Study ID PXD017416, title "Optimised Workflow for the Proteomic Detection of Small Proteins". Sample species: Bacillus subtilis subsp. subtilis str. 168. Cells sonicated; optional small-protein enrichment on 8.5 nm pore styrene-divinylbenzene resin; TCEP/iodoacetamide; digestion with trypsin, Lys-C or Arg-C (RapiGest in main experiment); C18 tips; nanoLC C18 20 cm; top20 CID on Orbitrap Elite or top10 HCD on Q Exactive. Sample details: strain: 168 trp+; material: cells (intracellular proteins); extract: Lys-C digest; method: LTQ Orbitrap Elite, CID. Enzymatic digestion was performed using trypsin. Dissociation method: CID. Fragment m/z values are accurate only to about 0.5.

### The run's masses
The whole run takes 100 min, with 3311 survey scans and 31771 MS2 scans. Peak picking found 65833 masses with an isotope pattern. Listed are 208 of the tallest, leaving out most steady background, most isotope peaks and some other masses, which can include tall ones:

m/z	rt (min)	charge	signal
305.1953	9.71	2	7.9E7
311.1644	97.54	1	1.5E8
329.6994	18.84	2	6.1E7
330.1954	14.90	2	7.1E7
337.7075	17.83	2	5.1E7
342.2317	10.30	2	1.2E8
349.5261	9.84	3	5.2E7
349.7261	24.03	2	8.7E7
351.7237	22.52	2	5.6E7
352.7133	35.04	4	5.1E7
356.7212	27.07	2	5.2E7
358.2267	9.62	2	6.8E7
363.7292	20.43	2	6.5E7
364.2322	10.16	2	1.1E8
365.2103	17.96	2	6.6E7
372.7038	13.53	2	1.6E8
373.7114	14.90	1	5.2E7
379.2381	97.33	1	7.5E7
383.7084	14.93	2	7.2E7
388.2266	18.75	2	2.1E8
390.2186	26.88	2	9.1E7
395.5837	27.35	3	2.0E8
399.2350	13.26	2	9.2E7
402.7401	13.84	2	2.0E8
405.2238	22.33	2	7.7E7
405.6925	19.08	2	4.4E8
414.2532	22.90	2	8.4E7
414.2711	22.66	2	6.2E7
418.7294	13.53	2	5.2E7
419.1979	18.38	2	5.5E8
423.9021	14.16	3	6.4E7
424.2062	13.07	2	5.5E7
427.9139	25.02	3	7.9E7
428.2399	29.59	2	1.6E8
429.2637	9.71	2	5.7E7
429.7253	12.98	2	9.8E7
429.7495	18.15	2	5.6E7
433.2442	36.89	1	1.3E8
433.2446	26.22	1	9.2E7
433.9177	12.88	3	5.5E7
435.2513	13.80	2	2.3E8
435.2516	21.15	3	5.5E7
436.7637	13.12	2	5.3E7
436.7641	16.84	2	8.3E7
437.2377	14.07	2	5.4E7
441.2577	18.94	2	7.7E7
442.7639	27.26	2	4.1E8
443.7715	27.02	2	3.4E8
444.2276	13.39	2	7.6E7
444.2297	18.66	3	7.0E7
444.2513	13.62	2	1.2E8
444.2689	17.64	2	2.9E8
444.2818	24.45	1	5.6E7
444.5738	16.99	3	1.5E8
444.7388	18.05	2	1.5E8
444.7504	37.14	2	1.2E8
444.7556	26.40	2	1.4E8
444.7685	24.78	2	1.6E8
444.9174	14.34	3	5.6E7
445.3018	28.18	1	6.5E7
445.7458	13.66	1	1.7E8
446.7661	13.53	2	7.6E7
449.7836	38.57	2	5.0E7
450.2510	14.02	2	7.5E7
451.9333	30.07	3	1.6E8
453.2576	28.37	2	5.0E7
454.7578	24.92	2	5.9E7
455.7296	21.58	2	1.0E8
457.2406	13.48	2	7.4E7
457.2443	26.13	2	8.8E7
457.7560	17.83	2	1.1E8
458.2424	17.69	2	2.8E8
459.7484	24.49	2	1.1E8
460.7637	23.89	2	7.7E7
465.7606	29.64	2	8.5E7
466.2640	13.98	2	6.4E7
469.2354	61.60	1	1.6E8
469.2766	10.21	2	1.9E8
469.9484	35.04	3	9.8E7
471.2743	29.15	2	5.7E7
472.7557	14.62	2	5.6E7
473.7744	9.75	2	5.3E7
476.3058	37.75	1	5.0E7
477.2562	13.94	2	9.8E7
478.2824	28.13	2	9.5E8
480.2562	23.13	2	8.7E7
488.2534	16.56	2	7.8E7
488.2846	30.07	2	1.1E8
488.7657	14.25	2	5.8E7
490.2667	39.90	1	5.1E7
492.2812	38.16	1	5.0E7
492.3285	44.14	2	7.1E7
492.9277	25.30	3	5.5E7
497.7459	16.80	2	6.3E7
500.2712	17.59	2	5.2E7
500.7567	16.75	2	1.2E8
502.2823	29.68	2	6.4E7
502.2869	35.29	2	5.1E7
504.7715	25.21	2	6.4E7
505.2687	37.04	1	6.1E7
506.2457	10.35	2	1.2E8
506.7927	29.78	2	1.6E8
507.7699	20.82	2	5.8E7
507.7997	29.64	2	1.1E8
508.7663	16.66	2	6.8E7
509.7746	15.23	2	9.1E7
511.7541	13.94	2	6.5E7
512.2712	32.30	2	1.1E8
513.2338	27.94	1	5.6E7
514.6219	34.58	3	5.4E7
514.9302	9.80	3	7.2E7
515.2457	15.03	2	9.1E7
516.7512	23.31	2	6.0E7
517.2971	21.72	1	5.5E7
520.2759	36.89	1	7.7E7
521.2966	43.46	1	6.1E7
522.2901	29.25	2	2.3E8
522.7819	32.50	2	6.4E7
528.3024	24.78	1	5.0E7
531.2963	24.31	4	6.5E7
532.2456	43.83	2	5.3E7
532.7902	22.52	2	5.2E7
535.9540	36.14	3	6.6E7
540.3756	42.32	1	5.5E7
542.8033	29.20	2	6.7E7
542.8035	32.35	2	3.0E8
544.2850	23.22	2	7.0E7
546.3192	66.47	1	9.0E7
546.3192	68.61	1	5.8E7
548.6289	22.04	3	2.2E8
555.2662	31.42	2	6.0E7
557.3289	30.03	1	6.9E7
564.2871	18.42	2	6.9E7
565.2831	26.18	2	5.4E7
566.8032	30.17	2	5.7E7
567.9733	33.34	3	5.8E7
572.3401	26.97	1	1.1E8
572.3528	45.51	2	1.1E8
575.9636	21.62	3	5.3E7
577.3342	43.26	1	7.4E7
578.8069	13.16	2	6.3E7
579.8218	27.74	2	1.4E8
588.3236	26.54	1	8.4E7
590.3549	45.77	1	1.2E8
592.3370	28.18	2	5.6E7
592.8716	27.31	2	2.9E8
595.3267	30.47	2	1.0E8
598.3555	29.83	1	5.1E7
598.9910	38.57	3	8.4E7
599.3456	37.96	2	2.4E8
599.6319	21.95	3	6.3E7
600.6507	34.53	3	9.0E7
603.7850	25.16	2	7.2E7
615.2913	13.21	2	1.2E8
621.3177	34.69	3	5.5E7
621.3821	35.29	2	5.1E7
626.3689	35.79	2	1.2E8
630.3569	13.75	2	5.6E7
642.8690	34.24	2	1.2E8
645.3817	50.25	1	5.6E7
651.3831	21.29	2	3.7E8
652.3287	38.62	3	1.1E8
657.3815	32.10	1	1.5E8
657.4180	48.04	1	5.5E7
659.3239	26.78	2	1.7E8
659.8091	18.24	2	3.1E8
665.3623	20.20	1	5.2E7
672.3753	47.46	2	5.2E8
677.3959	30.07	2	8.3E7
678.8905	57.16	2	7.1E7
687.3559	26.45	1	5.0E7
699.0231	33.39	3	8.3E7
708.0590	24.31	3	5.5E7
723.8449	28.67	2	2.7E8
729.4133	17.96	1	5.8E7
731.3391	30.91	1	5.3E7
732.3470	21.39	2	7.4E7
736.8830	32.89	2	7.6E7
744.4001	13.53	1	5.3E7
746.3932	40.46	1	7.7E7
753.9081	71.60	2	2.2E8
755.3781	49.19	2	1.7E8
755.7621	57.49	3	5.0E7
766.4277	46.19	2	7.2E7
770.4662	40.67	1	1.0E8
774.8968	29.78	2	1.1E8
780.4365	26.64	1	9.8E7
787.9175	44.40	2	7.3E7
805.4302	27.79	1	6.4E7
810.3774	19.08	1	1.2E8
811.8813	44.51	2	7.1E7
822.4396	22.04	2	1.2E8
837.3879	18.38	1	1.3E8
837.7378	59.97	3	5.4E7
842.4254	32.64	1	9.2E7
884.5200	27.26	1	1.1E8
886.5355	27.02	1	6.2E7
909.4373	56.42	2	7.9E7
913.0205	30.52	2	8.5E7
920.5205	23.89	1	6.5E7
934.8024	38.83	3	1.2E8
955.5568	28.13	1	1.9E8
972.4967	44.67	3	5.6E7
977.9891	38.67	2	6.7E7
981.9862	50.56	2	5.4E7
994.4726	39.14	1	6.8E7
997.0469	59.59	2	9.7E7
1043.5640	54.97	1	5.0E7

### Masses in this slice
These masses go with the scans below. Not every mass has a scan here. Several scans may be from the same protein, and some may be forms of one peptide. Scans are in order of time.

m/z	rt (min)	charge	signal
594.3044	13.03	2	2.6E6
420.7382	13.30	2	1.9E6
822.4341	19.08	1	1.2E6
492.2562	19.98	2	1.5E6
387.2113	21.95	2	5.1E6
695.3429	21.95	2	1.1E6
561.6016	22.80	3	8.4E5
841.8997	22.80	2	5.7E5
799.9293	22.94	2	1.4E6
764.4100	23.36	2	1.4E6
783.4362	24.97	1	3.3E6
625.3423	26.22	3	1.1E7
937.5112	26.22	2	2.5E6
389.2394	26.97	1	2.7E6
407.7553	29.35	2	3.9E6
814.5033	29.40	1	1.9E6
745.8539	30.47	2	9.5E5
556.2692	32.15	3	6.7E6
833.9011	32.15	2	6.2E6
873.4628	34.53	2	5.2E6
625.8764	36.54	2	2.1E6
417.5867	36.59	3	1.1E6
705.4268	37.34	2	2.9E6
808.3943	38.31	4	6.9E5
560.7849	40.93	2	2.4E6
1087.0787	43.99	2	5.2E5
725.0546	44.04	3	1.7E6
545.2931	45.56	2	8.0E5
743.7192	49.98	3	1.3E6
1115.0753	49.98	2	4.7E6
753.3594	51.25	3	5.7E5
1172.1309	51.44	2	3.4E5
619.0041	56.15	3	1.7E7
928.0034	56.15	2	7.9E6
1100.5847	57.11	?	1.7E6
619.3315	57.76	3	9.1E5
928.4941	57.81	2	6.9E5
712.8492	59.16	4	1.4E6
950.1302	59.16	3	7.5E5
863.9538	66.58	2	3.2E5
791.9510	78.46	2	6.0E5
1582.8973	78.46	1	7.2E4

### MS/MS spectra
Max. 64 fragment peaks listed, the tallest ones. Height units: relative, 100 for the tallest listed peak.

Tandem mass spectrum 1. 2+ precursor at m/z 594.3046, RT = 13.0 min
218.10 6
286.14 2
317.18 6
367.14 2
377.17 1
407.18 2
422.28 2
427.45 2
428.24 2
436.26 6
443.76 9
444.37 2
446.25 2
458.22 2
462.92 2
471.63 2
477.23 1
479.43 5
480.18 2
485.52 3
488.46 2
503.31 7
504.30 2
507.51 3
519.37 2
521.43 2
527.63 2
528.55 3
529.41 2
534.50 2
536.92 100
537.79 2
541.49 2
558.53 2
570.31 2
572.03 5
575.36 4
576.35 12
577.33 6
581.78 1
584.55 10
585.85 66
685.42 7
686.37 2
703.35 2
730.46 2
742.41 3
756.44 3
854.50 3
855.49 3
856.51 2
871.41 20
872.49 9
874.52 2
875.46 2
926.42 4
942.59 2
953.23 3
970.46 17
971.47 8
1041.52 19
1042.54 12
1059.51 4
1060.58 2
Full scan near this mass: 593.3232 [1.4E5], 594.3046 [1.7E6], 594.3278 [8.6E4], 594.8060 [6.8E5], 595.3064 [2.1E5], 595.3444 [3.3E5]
Matched peaks:
218.10: y2 +AK
317.18: y3 +V
446.25: y4 +E
503.31: y5 +G
730.46: y7 +QV
443.76: y8^2 +R
536.92: y10^2 +GE
685.42: b6
742.41: b7 +G
871.41: b8 +E
970.46: b9 +V
1041.52: b10 +A
854.50: b8-17
504.30: y5+i
686.37: b6+i
872.49: b8+i
971.47: b9+i
1042.54: b10+i
Plausible peptides: {"DGERQVGEVAK": 0.99}
Source protein: Chaperone protein DnaK (dnaK, P17820) (or a close relative)

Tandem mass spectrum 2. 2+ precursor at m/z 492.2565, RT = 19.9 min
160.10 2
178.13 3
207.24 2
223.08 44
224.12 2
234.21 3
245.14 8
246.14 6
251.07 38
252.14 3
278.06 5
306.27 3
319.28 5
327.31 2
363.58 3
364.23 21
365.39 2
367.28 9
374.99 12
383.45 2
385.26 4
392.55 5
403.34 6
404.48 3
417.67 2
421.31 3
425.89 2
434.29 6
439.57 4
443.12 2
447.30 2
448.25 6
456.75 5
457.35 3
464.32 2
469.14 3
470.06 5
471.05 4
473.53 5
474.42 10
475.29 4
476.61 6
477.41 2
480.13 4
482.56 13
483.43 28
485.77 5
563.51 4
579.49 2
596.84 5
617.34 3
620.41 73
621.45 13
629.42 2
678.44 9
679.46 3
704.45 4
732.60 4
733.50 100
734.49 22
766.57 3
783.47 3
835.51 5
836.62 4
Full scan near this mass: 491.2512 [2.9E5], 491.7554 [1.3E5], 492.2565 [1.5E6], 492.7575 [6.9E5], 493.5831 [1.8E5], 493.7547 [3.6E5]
Matched peaks:
234.21: y2 +SK
434.29: y4 +TV
620.41: y6 +GE
733.50: y7 +L
367.28: y7^2
251.07: b2 +SY
364.23: b3 +L
421.31: b4 +G
223.08: a2
483.43: parent-18^2
365.39: b3+i
621.45: y6+i
734.49: y7+i
Plausible peptides: {"SYLGETVSK": 0.99}
Source protein: Chaperone protein DnaK (dnaK, P17820)

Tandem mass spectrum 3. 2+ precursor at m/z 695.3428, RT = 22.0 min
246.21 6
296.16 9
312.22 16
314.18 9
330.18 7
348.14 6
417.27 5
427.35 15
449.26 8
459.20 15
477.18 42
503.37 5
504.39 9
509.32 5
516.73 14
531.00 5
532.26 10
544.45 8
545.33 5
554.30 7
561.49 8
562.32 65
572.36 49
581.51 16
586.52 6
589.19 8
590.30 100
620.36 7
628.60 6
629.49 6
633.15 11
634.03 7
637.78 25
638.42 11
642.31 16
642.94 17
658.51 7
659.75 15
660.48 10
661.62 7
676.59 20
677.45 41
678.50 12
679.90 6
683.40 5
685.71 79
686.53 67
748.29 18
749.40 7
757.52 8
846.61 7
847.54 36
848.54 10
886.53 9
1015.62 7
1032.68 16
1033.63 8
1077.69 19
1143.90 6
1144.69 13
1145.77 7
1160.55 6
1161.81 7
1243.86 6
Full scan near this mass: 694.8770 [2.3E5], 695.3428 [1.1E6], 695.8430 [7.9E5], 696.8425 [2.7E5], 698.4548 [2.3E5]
Matched peaks:
246.21: y2 +VK
504.39: y4 +EQ[+0.9840]
633.15: y5 +E
748.29: y6 +D
847.54: y7 +V
1032.68: y9 +GK
516.73: y9^2
1161.81: y10 +E
581.51: y10^2
637.78: y11^2 +L
642.31: b6
757.52: b7 +D
886.53: b8 +E
1144.69: b10 +EQ[+0.9840]
330.18: a3
749.40: y6+i
848.54: y7+i
1033.63: y9+i
1145.77: b10+i
Plausible peptides: {"DLEGKVDEEQ[+0.9840]VK": 0.98}
Source protein: Chaperone protein DnaK (dnaK, P17820)

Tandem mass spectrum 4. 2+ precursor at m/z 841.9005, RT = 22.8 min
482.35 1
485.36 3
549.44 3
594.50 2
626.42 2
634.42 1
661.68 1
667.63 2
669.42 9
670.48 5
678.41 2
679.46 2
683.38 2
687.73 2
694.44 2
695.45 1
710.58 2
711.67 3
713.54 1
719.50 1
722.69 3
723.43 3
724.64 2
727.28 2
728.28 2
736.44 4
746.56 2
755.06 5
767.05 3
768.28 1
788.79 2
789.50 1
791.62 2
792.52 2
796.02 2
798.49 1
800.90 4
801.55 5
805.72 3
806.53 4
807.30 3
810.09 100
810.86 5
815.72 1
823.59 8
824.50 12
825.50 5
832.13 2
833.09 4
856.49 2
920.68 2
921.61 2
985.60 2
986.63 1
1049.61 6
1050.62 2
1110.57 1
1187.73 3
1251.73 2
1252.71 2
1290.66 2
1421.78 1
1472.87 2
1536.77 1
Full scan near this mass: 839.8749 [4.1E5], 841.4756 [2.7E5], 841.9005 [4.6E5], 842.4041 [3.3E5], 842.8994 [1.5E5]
Matched peaks:
549.44: y4
678.41: y5 +E
920.68: y7 +EI
1049.61: y8 +E
1251.73: y10 +SD
711.67: y12^2 +GL
755.06: y13^2 +S
833.09: parent-18^2
1050.62: y8+i
1252.71: y10+i
Plausible peptides: {"SSSGLSDEEIERM[+15.9949]VK": 0.90}
Source protein: Chaperone protein DnaK (dnaK, P17820)

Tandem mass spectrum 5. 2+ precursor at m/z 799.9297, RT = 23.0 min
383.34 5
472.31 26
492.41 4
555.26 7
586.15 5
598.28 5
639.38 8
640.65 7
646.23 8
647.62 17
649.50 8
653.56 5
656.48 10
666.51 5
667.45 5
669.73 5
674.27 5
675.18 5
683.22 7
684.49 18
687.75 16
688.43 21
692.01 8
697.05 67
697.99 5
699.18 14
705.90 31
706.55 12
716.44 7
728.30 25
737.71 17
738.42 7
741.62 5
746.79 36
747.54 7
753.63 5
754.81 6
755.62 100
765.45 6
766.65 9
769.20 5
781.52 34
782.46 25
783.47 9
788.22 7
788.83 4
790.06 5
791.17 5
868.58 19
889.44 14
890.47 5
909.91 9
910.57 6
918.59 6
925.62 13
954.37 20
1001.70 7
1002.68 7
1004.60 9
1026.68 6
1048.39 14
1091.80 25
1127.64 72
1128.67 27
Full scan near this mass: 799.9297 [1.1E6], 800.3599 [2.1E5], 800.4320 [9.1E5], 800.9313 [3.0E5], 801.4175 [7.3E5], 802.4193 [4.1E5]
Matched peaks:
472.31: y5
674.27: y7 +TT
1001.70: y10 +GNR
598.28: b6
925.62: b9 +GNR
1026.68: b10 +T
1127.64: b11 +T
705.90: b14^2 +PSV
755.62: b15^2 +V
649.50: y13-18^2
656.48: y7-18 or b13^2
1128.67: b11+i
Plausible peptides: {"VIANAEGNRTTPSVVA": 0.98}
Source protein: Chaperone protein DnaK (dnaK, P17820)

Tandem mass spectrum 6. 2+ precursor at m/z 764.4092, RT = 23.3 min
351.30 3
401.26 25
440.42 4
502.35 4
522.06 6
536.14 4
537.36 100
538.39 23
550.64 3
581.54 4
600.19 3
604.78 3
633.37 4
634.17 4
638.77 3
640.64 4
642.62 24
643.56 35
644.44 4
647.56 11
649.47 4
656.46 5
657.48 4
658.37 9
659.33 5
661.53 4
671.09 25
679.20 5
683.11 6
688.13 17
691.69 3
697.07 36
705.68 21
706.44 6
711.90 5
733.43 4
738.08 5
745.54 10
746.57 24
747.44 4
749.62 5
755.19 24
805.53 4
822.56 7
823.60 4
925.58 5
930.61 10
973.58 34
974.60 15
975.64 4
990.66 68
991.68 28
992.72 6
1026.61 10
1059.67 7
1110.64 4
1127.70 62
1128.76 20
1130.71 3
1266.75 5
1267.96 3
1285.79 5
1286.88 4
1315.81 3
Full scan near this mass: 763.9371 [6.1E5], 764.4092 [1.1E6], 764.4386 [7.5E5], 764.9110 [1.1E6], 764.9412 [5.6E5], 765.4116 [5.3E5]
Compared with scan 5, this peptide measures about 71.04 Da lighter. Shared peaks include that scan's b9, b10 and b11. Moved by the same mass: that scan's y5 to 401.26 (y4 here), y10 to 930.61 (y9 here).
Matched peaks:
401.26: y4
502.35: y5 +T
930.61: y9
1059.67: y10 +E
1130.71: y11 +A
1315.81: y13 +AN
658.37: y13^2
925.58: b9
1026.61: b10 +T
1127.70: b11 +T
1110.64: b11-17
647.56: b13-18^2
697.07: b14-18^2
1128.76: b11+i
Plausible peptides: {"VIANAEGNRTTPSVV": 0.99}
Source protein: Chaperone protein DnaK (dnaK, P17820)

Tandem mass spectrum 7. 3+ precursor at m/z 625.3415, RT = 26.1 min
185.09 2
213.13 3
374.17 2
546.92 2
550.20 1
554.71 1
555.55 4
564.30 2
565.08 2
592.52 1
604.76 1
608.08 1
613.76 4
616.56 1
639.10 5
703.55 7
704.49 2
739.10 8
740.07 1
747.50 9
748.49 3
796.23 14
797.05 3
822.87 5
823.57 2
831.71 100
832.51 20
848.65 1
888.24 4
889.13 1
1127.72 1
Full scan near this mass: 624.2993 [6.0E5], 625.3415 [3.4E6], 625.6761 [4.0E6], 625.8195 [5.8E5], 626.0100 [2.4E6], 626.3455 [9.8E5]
Against scan 6, this peptide measures about 346.20 Da heavier. The peaks in common include that scan's b11. Shifted by that mass, divided by the ion's charge: that scan's y4 to 747.50 (y7 here), y13^2 to 831.71 (y16^2 here).
Matched peaks:
747.50: y7
639.10: y12^2
703.55: y13^2 +E
739.10: y14^2 +A
796.23: y15^2 +N
831.71: y16^2 +A
888.24: y17^2 +I
213.13: b2 +VI
1127.72: b11
564.30: b11^2
555.55: b11-18^2
185.09: a2
748.49: y7+i
Plausible peptides: {"VIANAEGNRTTPSVVAFK": 0.90}
Source protein: Chaperone protein DnaK (dnaK, P17820)

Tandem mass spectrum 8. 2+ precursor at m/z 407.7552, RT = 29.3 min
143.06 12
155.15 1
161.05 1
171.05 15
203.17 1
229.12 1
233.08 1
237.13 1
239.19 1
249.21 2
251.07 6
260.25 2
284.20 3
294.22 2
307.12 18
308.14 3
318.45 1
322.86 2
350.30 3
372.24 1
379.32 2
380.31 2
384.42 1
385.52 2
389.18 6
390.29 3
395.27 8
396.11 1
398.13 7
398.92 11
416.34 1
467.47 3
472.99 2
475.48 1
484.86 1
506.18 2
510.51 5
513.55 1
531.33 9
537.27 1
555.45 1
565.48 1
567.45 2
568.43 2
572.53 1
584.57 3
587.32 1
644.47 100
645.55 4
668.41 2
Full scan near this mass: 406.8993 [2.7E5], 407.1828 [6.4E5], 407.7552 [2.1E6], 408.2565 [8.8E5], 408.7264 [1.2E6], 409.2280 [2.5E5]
Matched peaks:
531.33: y5
644.47: y6 +I
322.86: y6^2
171.05: b2 +AV
284.20: b3 +I
143.06: a2
398.92: parent-18^2
645.55: y6+i
Plausible peptides: {"AVIDGVIK": 0.99}
Source protein: Phosphate acyltransferase (plsX, P71018)

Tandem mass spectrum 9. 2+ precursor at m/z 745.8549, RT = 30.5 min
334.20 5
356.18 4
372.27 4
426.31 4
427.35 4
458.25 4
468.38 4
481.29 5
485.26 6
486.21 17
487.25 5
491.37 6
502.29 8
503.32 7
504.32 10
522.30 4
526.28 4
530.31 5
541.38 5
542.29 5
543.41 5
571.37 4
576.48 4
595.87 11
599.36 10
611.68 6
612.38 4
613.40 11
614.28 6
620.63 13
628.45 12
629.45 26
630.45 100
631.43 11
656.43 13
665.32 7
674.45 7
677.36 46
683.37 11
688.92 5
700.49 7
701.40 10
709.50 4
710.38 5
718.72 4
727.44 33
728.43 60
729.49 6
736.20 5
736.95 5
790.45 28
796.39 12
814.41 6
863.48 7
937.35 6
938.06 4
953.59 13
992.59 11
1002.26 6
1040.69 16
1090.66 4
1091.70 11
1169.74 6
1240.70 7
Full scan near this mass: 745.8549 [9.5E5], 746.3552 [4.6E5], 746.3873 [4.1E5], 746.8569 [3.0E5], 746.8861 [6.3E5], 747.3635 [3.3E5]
Matched peaks:
620.63: y5
677.36: y6 +G
790.45: y7 +L
953.59: y8 +Y
1040.69: y9 +S
1169.74: y10 +E
1240.70: y11 +A
701.40: b6
814.41: b7 +L
683.37: b6-18
796.39: b7-18
736.95: parent-18^2
Plausible peptides: {"SYAESYLGE[+57.0215]TVSK": 0.45, "SYAESYLGETVSK[+57.0215]": 0.10}
Localization is not certain.
Source protein: Chaperone protein DnaK (dnaK, P17820), if the peptide is right

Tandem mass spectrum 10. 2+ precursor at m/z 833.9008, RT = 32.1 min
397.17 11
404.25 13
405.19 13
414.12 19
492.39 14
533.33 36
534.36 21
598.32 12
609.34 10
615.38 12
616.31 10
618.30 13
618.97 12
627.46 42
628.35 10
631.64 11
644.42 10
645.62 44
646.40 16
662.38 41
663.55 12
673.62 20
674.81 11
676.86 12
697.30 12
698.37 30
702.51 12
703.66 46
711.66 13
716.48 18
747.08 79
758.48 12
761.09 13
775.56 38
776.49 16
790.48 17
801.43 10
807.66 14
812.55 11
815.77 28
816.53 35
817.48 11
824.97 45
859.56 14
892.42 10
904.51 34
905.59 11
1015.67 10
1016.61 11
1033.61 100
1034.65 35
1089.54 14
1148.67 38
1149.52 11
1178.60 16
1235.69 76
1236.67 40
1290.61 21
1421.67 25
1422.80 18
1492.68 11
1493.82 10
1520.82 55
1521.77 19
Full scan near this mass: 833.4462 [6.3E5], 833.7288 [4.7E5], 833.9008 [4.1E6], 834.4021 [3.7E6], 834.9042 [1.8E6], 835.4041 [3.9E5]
Compared with scan 4, the neutral mass is about 16.00 Da lighter. Shifted by that mass: that scan's y4 to 533.33, y5 to 662.38, y7 to 904.51, y8 to 1033.61, y10 to 1235.69.
Matched peaks:
533.33: y4
662.38: y5 +E
775.56: y6 +I
904.51: y7 +E
1033.61: y8 +E
1148.67: y9 +D
1235.69: y10 +S
618.30: y10^2
703.66: y12^2 +GL
747.08: y13^2 +S
790.48: y14^2 +S
892.42: b9
1290.61: b12 +IER
1421.67: b13 +M
1520.82: b14 +V
761.09: b14^2
644.42: y5-18
758.48: y6-17
1016.61: y8-17
404.25: a5
1492.68: y13 or a14
824.97: parent-18^2
663.55: y5+i
776.49: y6+i
905.59: y7+i
1034.65: y8+i
1149.52: y9+i
1236.67: y10+i
1422.80: b13+i
1521.77: b14+i
Plausible peptides: {"SSSGLSDEEIERMVK": 0.99}
Source protein: Chaperone protein DnaK (dnaK, P17820)

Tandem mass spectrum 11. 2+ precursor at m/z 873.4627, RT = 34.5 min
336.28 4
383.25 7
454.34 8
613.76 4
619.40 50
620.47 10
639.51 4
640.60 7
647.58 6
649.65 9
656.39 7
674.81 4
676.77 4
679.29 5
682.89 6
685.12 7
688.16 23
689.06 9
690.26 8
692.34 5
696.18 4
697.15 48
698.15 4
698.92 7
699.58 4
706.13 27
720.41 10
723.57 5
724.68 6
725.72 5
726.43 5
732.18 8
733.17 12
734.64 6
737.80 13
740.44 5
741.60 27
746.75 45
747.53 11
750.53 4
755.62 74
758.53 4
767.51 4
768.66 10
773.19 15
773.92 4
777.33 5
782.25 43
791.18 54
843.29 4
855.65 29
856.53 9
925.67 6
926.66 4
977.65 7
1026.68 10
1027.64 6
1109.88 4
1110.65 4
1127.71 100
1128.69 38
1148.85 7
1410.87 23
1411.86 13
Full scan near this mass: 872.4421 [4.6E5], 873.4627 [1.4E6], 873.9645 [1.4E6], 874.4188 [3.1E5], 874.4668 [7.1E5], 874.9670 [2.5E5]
Compared with scan 7, this peptide measures about 128.09 Da lighter. Recurring here: scan 7's b11. Moved by the same mass, divided by the ion's charge: scan 7's y7 to 619.40 (y6 here), y13^2 to 639.51 (y12^2 here), y15^2 to 732.18 (y14^2 here), y16^2 to 767.51 (y15^2 here).
Matched peaks:
336.28: y3 +VAF
619.40: y6 +PSV
720.41: y7 +T
977.65: y9 +RT
1148.85: y11 +GN
639.51: y12^2 +E
732.18: y14^2 +NA
767.51: y15^2 +A
925.67: b9
1026.68: b10 +T
1127.71: b11 +T
1410.87: b14 +PSV
706.13: b14^2
755.62: b15^2 +V
791.18: b16^2 +A
697.15: b14-18^2
741.60: a8
620.47: y6+i
926.66: b9+i
1027.64: b10+i
1128.69: b11+i
1411.86: b14+i
Plausible peptides: {"VIANAEGNRTTPSVVAF": 0.99}
Source protein: Chaperone protein DnaK (dnaK, P17820)

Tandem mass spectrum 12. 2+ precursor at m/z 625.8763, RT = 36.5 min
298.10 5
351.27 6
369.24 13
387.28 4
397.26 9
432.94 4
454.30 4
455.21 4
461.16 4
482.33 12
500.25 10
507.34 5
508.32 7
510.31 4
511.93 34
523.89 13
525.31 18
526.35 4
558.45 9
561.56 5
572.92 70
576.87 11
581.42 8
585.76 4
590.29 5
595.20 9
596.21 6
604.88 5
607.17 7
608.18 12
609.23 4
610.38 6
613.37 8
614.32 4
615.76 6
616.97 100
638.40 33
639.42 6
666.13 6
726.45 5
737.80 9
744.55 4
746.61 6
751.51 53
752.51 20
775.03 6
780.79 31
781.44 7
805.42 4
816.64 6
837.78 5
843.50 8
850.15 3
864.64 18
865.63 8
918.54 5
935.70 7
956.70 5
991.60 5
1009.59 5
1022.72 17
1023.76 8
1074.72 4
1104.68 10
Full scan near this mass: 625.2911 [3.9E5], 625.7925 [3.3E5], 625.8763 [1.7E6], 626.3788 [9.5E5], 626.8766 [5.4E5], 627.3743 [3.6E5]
Matched peaks:
397.26: y3 +HLK
525.31: y4 +Q
638.40: y5 +L
751.51: y6 +I
864.64: y7 +I
432.94: y7^2
935.70: y8 +A
1022.72: y9 +S
511.93: y9^2
387.28: b4
500.25: b5 +I
613.37: b6 +I
726.45: b7 +L
991.60: b9 +QH
1104.68: b10 +L
507.34: y4-18
508.32: y4-17
918.54: y8-17
298.10: b3-18
369.24: b4-18
482.33: b5-18
616.97: parent-18^2
526.35: y4+i
614.32: b6+i
639.42: y5+i
752.51: y6+i
865.63: y7+i
1023.76: y9+i
Plausible peptides: {"EVSAIILQHLK": 0.99}
Source protein: Chaperone protein DnaK (dnaK, P17820)

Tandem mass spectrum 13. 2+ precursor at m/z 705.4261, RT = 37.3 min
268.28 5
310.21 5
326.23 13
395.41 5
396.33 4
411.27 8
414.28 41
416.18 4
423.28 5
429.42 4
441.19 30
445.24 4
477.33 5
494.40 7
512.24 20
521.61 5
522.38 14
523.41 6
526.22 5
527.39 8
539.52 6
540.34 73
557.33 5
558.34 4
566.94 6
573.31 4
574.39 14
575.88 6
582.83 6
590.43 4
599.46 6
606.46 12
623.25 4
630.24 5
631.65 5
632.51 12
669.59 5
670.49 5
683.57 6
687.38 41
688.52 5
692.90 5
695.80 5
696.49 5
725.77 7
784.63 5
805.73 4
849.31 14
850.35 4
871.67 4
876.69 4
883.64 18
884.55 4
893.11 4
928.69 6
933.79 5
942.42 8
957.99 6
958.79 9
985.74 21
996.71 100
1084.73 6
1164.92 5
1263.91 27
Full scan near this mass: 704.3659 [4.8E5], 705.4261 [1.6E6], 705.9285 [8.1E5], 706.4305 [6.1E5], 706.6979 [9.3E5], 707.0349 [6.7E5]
Matched peaks:
414.28: y4
527.39: y5 +I
683.57: y6 +R
784.63: y7 +T
871.67: y8 +S
928.69: y9 +G
985.74: y10 +G
1084.73: y11 +V
599.46: y12^2 +L
326.23: b3 +VIL
539.52: b6 +VGG
883.64: b9 +STR
996.71: b10 +I
1164.92: b12 +PA
1263.91: b13 +V
632.51: b13^2
522.38: b6-17
523.41: b6-17+i
884.55: b9+i
Plausible peptides: {"VILVGGSTRIPAVQ": 0.99}
Source protein: Chaperone protein DnaK (dnaK, P17820)

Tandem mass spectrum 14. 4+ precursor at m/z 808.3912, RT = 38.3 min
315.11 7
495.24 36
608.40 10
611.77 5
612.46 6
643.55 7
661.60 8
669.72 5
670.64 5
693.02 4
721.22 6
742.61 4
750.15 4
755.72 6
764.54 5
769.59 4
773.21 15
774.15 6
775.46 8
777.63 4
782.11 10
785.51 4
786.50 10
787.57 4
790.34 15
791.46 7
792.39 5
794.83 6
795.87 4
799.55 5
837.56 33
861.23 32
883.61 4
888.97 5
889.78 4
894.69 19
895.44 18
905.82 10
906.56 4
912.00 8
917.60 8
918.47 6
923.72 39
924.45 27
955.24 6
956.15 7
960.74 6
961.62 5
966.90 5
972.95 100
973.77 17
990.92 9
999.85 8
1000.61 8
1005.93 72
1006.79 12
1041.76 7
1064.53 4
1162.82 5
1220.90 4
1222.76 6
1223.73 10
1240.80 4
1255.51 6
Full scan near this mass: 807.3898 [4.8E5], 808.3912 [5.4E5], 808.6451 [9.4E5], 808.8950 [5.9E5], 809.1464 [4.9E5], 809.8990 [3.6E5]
Matched peaks:
905.82: y16^2
1041.76: y19^2 +TAV
1162.82: y21^2 +NQ
1255.51: y23^2 +AD
837.56: y23^3
861.23: y24^3 +A
923.72: y26^3 +ST
972.95: y27^3 +F
1005.93: y28^3 +V
315.11: b3 +SQV
721.22: b7
Plausible peptides: {"SQVFSTAADNQTAVDIHVLQ[+0.9840]GERPMSADNK": 0.30, "SQVFSTAADNQTAVDIHVLQGERPMSADN[+0.9840]K": 0.20, "SQVFSTAADN[+0.9840]QTAVDIHVLQGERPMSADNK": 0.15, "SQVFSTAADNQ[+0.9840]TAVDIHVLQGERPMSADNK": 0.15}
Localization is not certain.
Source protein: Chaperone protein DnaK (dnaK, P17820), if the peptide is right

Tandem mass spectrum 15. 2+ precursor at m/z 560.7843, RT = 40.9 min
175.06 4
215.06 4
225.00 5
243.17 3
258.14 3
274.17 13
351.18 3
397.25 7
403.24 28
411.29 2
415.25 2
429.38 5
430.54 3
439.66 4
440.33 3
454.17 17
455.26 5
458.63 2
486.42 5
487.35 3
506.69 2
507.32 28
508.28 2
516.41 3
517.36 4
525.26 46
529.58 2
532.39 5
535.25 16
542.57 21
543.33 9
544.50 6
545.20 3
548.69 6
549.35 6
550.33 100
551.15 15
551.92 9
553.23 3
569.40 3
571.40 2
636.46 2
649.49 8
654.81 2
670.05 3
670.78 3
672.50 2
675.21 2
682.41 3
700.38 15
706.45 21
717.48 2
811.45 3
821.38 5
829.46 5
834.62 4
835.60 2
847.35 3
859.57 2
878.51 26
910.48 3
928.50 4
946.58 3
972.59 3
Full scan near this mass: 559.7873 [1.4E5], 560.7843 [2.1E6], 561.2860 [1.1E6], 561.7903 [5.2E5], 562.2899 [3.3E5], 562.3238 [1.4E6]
Matched peaks:
175.06: y1 +R
274.17: y2 +V
403.24: y3 +E
550.33: y4 +F
649.49: y5 +V
706.45: y6 +G
821.38: y7 +D
411.29: y7^2
878.51: y8 +G
243.17: b2 +EL
415.25: b4 +GD
571.40: b6 +GV
847.35: b8 +FE
946.58: b9 +V
532.39: y4-18
397.25: b4-18
454.17: b5-18
553.23: b6-18
700.38: b7-18
829.46: b8-18
928.50: b9-18
455.26: b5-18+i
551.15: y4+i
Plausible peptides: {"ELGDGVFEVR": 0.99}
Source protein: Chaperone protein DnaK (dnaK, P17820)

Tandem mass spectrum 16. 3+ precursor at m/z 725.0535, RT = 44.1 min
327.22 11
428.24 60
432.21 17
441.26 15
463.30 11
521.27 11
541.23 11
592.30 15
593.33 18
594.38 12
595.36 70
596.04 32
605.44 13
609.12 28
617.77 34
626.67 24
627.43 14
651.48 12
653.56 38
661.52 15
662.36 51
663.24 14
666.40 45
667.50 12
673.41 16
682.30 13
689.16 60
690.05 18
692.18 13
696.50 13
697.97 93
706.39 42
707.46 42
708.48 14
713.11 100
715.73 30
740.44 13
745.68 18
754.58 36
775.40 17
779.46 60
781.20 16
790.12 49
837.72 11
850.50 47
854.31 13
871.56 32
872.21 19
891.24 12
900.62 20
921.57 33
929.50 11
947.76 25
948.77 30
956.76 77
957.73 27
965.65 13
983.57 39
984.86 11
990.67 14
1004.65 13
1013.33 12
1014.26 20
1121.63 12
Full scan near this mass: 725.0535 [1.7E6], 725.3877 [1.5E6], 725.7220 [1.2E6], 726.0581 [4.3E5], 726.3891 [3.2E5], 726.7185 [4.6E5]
Matched peaks:
432.21: y4
595.36: y5 +Y
666.40: y6 +A
779.46: y7 +L
850.50: y8 +A
921.57: y9 +A
596.04: y12^2 +PTA
740.44: b6
983.57: b8 +NE
662.36: b12^2
697.97: b13^2 +A
754.58: b14^2 +L
790.12: b15^2 +A
871.56: b16^2 +Y
956.76: b18^2 +GL
1014.26: b19^2 +D
653.56: b12-18^2
667.50: y6+i
Plausible peptides: {"EVERIINEPTAAALAYGLDK": 0.99}
Source protein: Chaperone protein DnaK (dnaK, P17820)

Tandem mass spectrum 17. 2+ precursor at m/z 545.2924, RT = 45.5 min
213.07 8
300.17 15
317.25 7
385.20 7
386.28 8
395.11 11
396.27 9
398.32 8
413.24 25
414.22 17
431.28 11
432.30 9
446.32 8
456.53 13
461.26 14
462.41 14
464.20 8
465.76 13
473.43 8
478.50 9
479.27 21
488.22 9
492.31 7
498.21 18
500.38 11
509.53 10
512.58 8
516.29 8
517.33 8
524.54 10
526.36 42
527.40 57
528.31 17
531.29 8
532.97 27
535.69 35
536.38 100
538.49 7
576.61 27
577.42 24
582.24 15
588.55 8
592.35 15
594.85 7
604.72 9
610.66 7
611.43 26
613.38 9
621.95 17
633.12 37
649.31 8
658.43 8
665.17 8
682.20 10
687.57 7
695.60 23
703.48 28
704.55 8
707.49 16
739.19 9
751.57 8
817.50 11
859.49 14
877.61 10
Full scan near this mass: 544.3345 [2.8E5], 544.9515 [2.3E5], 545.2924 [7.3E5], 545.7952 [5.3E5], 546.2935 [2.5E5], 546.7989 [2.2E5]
Matched peaks:
479.27: y5
592.35: y6 +L
707.49: y7 +D
877.61: y9 +GI
213.07: b2 +VI
611.43: b6
461.26: y5-18
859.49: y9-18
751.57: b8-18
536.38: parent-18^2
Plausible peptides: {"VIGIDLGTTNS": 0.55}
Source protein: Chaperone protein DnaK (dnaK, P17820), if the peptide is right

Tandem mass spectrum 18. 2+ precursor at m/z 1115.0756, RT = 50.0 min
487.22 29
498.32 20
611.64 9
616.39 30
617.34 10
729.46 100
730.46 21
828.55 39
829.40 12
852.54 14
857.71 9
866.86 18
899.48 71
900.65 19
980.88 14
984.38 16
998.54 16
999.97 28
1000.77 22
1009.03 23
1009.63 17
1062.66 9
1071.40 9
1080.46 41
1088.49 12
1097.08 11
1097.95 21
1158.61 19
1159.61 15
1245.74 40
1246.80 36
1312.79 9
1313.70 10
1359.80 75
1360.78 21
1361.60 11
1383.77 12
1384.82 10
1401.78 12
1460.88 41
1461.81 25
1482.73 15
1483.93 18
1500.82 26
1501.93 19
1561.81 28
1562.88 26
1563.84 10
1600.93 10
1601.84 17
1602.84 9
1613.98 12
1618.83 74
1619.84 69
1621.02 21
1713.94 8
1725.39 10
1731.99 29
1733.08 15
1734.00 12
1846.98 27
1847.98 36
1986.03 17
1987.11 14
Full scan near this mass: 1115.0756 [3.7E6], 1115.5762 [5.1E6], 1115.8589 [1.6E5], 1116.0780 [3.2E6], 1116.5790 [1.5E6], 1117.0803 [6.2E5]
Matched peaks:
487.22: y5
616.39: y6 +E
729.46: y7 +L
828.55: y8 +V
899.48: y9 +A
998.54: y10 +V
1158.61: y11 +C[+57.0215]
1245.74: y12 +S
1359.80: y13 +N
1460.88: y14 +T
1561.81: y15 +T
1618.83: y16 +G
1731.99: y17 +L
1846.98: y18 +D
1009.03: y20^2 +GI
498.32: b5
1401.78: b14
1500.82: b15 +V
1613.98: b16 +L
1986.03: b20
1600.93: y16-18
1601.84: y16-17
1713.94: y17-18
857.71: y17-18^2
852.54: b9-18
1312.79: b13-18
1313.70: b13-17
1383.77: b14-18
1483.93: b15-17
617.34: y6+i
730.46: y7+i
829.40: y8+i
900.65: y9+i
1159.61: y11+i
1246.80: y12+i
1360.78: y13+i
1384.82: b14-18+i
1461.81: y14+i
1501.93: b15+i
1562.88: y15+i
1602.84: y16-17+i
1619.84: y16+i
1733.08: y17+i
1847.98: y18+i
1987.11: b20+i
Plausible peptides: {"VIGIDLGTTNSC[+57.0215]VAVLEGGEPK": 0.99}
Source protein: Chaperone protein DnaK (dnaK, P17820)

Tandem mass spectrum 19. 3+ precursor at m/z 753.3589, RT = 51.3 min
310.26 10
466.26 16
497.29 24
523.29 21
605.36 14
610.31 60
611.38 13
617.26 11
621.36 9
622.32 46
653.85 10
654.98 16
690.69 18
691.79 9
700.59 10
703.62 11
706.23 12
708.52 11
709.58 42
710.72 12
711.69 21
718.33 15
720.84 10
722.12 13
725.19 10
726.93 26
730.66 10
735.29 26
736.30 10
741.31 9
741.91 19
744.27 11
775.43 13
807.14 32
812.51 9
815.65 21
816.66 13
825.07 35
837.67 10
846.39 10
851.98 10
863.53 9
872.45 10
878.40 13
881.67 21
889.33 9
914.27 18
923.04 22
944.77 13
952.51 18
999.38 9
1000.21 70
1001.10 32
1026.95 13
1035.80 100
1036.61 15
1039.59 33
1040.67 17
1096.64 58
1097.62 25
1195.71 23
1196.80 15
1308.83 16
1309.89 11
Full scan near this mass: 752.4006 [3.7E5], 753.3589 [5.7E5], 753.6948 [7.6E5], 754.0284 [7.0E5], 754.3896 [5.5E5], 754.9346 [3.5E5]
Matched peaks:
497.29: y4
610.31: y5 +I
709.58: y6 +V
837.67: y7 +Q
952.51: y8 +D
914.27: y16^2
1000.21: y18^2 +GD
1035.80: y19^2 +A
872.45: b9
653.85: b13^2
711.69: b14^2 +D
775.43: b15^2 +Q
825.07: b16^2 +V
881.67: b17^2 +I
611.38: y5+i
710.72: y6+i
Plausible peptides: {"STAGDNRLGGDDFDQVIIDHL": 0.99}
Source protein: Chaperone protein DnaK (dnaK, P17820)

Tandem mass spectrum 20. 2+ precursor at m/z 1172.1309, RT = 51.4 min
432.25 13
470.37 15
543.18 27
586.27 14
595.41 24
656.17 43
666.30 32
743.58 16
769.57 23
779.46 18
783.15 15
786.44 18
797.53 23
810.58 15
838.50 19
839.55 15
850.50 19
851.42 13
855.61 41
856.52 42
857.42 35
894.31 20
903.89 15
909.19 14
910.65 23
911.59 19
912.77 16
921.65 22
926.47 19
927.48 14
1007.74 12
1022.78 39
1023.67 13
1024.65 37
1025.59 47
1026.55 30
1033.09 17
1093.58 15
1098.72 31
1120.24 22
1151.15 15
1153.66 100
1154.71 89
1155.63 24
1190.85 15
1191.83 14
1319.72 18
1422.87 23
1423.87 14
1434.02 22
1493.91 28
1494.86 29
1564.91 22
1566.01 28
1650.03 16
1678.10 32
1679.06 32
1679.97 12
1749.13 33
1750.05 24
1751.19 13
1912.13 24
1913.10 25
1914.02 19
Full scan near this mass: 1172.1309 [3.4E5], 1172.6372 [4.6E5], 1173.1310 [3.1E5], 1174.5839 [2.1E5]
Relative to scan 16, the neutral mass is about 170.11 Da heavier. Recurring here: scan 16's y4, y5, y6, y8 and y9. Moved by the same mass, divided by the ion's charge: that scan's b6 to 910.65 (b8 here), b8 to 1153.66 (b10 here), b13^2 to 783.15 (b15^2 here).
Matched peaks:
432.25: y4
595.41: y5 +Y
666.30: y6 +A
850.50: y8 +AL
921.65: y9 +A
1093.58: y11 +TA
1190.85: y12 +P
1319.72: y13 +E
1022.78: y19^2
797.53: b7
910.65: b8 +I
1024.65: b9 +N
1153.66: b10 +E
1422.87: b13 +PTA
1493.91: b14 +A
1564.91: b15 +A
783.15: b15^2
1678.10: b16 +L
1749.13: b17 +A
1912.13: b18 +Y
1007.74: b9-17
769.57: a7
1650.03: a16
779.46: y7 or b7-18
851.42: y8+i
1154.71: b10+i
1423.87: b13+i
1494.86: b14+i
1679.06: b16+i
1750.05: b17+i
1913.10: b18+i
Plausible peptides: {"GLEVERIINEPTAAALAYGLDK": 0.99}
Source protein: Chaperone protein DnaK (dnaK, P17820)

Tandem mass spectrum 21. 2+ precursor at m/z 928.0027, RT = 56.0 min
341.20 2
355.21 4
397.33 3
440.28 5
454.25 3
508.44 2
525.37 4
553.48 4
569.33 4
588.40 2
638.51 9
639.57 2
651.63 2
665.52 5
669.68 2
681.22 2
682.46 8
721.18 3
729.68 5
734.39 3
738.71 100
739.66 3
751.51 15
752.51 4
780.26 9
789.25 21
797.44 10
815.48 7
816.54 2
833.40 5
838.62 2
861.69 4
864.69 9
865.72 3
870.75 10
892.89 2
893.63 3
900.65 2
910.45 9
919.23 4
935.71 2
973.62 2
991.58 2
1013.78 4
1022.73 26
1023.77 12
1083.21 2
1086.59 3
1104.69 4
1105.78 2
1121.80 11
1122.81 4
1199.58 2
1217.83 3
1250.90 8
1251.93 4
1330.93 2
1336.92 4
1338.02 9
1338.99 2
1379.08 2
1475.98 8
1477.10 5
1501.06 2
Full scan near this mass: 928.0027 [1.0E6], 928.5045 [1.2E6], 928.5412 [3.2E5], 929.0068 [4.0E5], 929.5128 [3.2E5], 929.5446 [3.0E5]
Against scan 12, this peptide measures about 604.25 Da heavier. The peaks in common include that scan's y3, y4, y5, y6, y7, y8 and y9. Shifted by that mass: scan 12's b4 to 991.58 (b9 here), b6 to 1217.83 (b11 here), b7 to 1330.93 (b12 here).
Matched peaks:
397.33: y3 +HLK
525.37: y4 +Q
638.51: y5 +L
751.51: y6 +I
864.69: y7 +I
935.71: y8 +A
1022.73: y9 +S
1121.80: y10 +V
1250.90: y11 +E
1475.98: y13 +PQ
738.71: y13^2
789.25: y14^2 +T
870.75: y15^2 +Y
734.39: b6
833.40: b7 +V
991.58: b9 +SA
1217.83: b11 +II
1330.93: b12 +L
508.44: y4-17
780.26: y14-18^2
588.40: b5-17
815.48: b7-18
973.62: b9-18
1086.59: b10-18
919.23: parent-18^2
639.57: y5+i
752.51: y6+i
865.72: y7+i
1023.77: y9+i
1122.81: y10+i
1251.93: y11+i
1477.10: y13+i
Plausible peptides: {"DYTPQEVSAIILQHLK": 0.99}
Source protein: Chaperone protein DnaK (dnaK, P17820)

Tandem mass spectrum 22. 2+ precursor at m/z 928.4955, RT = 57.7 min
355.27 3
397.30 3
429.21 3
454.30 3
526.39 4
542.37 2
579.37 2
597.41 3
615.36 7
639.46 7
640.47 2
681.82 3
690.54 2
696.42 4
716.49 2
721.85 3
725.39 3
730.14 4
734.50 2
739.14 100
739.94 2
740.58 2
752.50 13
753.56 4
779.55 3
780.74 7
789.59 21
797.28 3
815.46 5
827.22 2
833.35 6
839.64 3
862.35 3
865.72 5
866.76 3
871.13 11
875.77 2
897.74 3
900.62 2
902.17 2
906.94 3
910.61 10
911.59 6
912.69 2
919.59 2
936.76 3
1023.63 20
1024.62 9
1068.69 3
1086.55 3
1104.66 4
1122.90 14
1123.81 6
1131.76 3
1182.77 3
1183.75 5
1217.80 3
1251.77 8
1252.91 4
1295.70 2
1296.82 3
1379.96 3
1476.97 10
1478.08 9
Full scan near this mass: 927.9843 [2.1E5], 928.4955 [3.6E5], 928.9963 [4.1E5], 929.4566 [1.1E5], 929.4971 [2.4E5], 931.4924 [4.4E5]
Matched peaks:
397.30: y3 +HLK
526.39: y4 +E
639.46: y5 +L
752.50: y6 +I
865.72: y7 +I
936.76: y8 +A
1023.63: y9 +S
1122.90: y10 +V
1251.77: y11 +E
1379.96: y12 +Q
690.54: y12^2
1476.97: y13 +P
739.14: y13^2
789.59: y14^2 +T
871.13: y15^2 +Y
833.35: b7
1217.80: b11
919.59: y8-17
716.49: b6-18
815.46: b7-18
1086.55: b10-18
640.47: y5+i
753.56: y6+i
866.76: y7+i
1024.62: y9+i
1123.81: y10+i
1252.91: y11+i
1478.08: y13+i
Plausible peptides: {"DYTPQEVSAIILEHLK": 0.99}
Source protein: Chaperone protein DnaK (dnaK, P17820) (or a close relative)

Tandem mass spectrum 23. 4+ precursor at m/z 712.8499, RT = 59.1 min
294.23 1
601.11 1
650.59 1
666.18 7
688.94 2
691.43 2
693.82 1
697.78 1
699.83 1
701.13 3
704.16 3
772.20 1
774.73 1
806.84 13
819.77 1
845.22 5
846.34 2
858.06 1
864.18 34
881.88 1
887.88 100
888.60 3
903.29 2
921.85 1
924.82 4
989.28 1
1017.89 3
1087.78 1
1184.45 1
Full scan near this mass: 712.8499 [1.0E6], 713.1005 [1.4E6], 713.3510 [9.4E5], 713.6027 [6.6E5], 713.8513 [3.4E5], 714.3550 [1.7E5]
Matched peaks:
903.29: y15^2
1017.89: y18^2 +GGD
806.84: y21^3 +NRL
864.18: y23^3 +GD
887.88: y24^3 +A
Plausible peptides: {"STAGDNRLGGDDFDQVIIDHLVSEFK": 0.90}
Source protein: Chaperone protein DnaK (dnaK, P17820)

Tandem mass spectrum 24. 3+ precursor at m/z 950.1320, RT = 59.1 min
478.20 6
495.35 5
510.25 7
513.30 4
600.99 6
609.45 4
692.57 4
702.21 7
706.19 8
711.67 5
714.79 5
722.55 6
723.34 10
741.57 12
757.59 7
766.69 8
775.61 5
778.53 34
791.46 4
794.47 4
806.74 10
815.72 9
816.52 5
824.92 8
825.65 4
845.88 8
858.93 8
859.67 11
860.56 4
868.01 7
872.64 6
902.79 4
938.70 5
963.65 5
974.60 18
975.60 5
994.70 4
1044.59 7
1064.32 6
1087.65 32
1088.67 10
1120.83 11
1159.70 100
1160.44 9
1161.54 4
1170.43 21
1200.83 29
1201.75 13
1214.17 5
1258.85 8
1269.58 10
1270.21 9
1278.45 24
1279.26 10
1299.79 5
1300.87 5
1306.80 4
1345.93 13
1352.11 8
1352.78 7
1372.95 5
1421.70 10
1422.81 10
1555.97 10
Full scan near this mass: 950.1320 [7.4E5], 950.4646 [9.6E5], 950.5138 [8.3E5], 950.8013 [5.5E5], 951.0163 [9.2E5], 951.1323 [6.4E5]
Compared with scan 19, the neutral mass is about 590.32 Da heavier. Shared peaks include that scan's b9, b14^2, b15^2 and b16^2. Shifted by that mass: that scan's y4 to 1087.65 (y9 here), y5 to 1200.83 (y10 here), y6 to 1299.79 (y11 here).
Matched peaks:
510.25: y4
609.45: y5 +V
722.55: y6 +L
859.67: y7 +H
974.60: y8 +D
1087.65: y9 +I
1200.83: y10 +I
600.99: y10^2
1299.79: y11 +V
714.79: y12^2 +Q
845.88: y14^2 +FD
806.74: y21^3
815.72: b8
872.64: b9 +G
1044.59: b11 +GD
1159.70: b12 +D
1306.80: b13 +F
1421.70: b14 +D
711.67: b14^2
775.61: b15^2 +Q
824.92: b16^2 +V
1064.32: b20^2
1120.83: b21^2 +L
1170.43: b22^2 +V
1278.45: b24^2 +SE
1352.11: b25^2 +F
816.52: b8+i
860.56: y7+i
975.60: y8+i
1088.67: y9+i
1201.75: y10+i
1422.81: b14+i
Plausible peptides: {"STAGDNRLGGDDFDQVIIDHLVSEFK": 0.99}
Source protein: Chaperone protein DnaK (dnaK, P17820)

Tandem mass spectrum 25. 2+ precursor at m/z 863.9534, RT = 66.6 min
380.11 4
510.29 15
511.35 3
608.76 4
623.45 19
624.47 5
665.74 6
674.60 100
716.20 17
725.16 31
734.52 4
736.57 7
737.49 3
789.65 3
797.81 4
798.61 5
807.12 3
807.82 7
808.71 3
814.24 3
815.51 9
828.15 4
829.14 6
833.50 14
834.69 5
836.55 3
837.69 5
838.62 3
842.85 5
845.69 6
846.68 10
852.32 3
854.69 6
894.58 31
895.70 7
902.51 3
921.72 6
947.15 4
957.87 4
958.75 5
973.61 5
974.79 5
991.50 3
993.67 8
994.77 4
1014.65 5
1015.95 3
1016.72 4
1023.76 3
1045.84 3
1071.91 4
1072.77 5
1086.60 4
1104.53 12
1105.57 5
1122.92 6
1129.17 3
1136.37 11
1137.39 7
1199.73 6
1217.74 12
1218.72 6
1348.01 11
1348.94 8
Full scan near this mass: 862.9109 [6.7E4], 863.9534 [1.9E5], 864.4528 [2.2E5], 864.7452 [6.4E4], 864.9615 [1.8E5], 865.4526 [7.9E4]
Relative to scan 21, this peptide measures about 128.10 Da lighter. Shared peaks include scan 21's b6, b7, b9 and b11. Moved by the same mass: scan 21's y5 to 510.29 (y4 here), y6 to 623.45 (y5 here), y7 to 736.57 (y6 here), y9 to 894.58 (y8 here), y10 to 993.67 (y9 here).
Matched peaks:
510.29: y4
623.45: y5 +I
736.57: y6 +I
894.58: y8 +SA
993.67: y9 +V
1348.01: y12 +PQE
674.60: y12^2
725.16: y13^2 +T
734.52: b6
833.50: b7 +V
991.50: b9 +SA
1104.53: b10 +I
1217.74: b11 +I
815.51: b7-18
902.51: b8-18
973.61: b9-18
1086.60: b10-18
1199.73: b11-18
716.20: b6-18 or y13-18^2
511.35: y4+i
624.47: y5+i
737.49: y6+i
834.69: b7+i
895.70: y8+i
994.77: y9+i
1105.57: b10+i
1218.72: b11+i
1348.94: y12+i
Plausible peptides: {"DYTPQEVSAIILQHL": 0.99}
Source protein: Chaperone protein DnaK (dnaK, P17820)

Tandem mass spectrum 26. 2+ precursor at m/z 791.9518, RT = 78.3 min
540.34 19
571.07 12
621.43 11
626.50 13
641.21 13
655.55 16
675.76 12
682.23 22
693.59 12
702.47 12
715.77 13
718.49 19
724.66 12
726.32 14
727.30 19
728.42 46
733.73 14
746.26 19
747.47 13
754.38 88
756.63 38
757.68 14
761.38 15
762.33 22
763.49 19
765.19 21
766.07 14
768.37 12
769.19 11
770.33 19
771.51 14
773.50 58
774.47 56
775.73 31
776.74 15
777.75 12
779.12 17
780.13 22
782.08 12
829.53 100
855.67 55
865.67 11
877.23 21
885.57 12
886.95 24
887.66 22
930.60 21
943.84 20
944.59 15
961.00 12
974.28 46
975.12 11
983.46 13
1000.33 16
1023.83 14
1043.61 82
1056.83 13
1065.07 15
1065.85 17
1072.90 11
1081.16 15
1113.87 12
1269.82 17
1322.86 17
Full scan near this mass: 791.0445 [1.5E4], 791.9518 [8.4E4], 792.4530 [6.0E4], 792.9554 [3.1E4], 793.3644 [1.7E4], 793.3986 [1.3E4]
Matched peaks:
728.42: y7
829.53: y8 +T
1043.61: y10 +DV
1269.82: y12 +LL
540.34: b5
754.38: b7 +DV
855.67: b8 +T
1322.86: b13
Plausible peptides: {"DVVLLDVTPLSLGIE": 0.98}
Source protein: Chaperone protein DnaK (dnaK, P17820)

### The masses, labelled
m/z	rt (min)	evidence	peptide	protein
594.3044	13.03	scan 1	DGERQVGEVAK	dnaK (or a close relative)
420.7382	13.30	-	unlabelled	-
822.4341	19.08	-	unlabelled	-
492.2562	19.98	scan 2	SYLGETVSK	dnaK
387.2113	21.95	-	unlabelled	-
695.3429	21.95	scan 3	DLEGKVDEEQ[+0.9840]VK	dnaK
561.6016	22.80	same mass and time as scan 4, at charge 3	SSSGLSDEEIERM[+15.9949]VK	dnaK
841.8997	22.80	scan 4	SSSGLSDEEIERM[+15.9949]VK	dnaK
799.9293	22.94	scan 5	VIANAEGNRTTPSVVA	dnaK
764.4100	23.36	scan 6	VIANAEGNRTTPSVV	dnaK
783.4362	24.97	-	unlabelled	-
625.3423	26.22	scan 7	VIANAEGNRTTPSVVAFK	dnaK
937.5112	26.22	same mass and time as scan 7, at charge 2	VIANAEGNRTTPSVVAFK	dnaK
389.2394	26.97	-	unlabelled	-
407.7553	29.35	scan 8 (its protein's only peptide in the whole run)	AVIDGVIK	plsX (rests on one peptide)
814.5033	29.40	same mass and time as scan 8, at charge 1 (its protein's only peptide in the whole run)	AVIDGVIK	plsX (rests on one peptide)
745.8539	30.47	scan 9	SYAESYLGE[+57.0215]TVSK (only a guess)	dnaK, if the peptide is right
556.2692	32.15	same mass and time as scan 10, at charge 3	SSSGLSDEEIERMVK	dnaK
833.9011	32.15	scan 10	SSSGLSDEEIERMVK	dnaK
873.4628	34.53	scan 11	VIANAEGNRTTPSVVAF	dnaK
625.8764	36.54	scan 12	EVSAIILQHLK	dnaK
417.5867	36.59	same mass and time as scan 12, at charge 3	EVSAIILQHLK	dnaK
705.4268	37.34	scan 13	VILVGGSTRIPAVQ	dnaK
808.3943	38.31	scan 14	SQVFSTAADNQTAVDIHVLQ[+0.9840]GERPMSADNK (only a guess)	dnaK, if the peptide is right
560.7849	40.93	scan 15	ELGDGVFEVR	dnaK
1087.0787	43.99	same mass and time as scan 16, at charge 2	EVERIINEPTAAALAYGLDK	dnaK
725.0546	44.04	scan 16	EVERIINEPTAAALAYGLDK	dnaK
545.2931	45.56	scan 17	VIGIDLGTTNS (uncertain)	dnaK, if the peptide is right
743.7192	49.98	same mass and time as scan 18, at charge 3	VIGIDLGTTNSC[+57.0215]VAVLEGGEPK	dnaK
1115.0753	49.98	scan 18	VIGIDLGTTNSC[+57.0215]VAVLEGGEPK	dnaK
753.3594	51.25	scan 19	STAGDNRLGGDDFDQVIIDHL	dnaK
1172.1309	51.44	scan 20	GLEVERIINEPTAAALAYGLDK	dnaK
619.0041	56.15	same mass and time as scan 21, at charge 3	DYTPQEVSAIILQHLK	dnaK
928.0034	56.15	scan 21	DYTPQEVSAIILQHLK	dnaK
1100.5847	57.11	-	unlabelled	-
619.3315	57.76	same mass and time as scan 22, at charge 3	DYTPQEVSAIILEHLK	dnaK (or a close relative)
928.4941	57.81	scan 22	DYTPQEVSAIILEHLK	dnaK (or a close relative)
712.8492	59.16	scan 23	STAGDNRLGGDDFDQVIIDHLVSEFK	dnaK
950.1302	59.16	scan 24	STAGDNRLGGDDFDQVIIDHLVSEFK	dnaK
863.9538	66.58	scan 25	DYTPQEVSAIILQHL	dnaK
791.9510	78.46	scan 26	DVVLLDVTPLSLGIE	dnaK
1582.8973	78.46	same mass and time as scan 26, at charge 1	DVVLLDVTPLSLGIE	dnaK

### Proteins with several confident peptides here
- Scans 1, 2, 3, 4, 5, 6, 7, 10, 11, 12, 13, 15, 16, 18, 19, 20, 21, 22, 23, 24, 25 and 26: 20 peptides of Chaperone protein DnaK (dnaK, P17820). These scans cover residues 4-54, 83-98, 103-111, 136-157, 180-215, 307-320, 358-372, 473-487 and 522-533 of its 611 residues. 2 of the peptides could also come from a close relative. Scans 9, 14 and 17 may belong here too.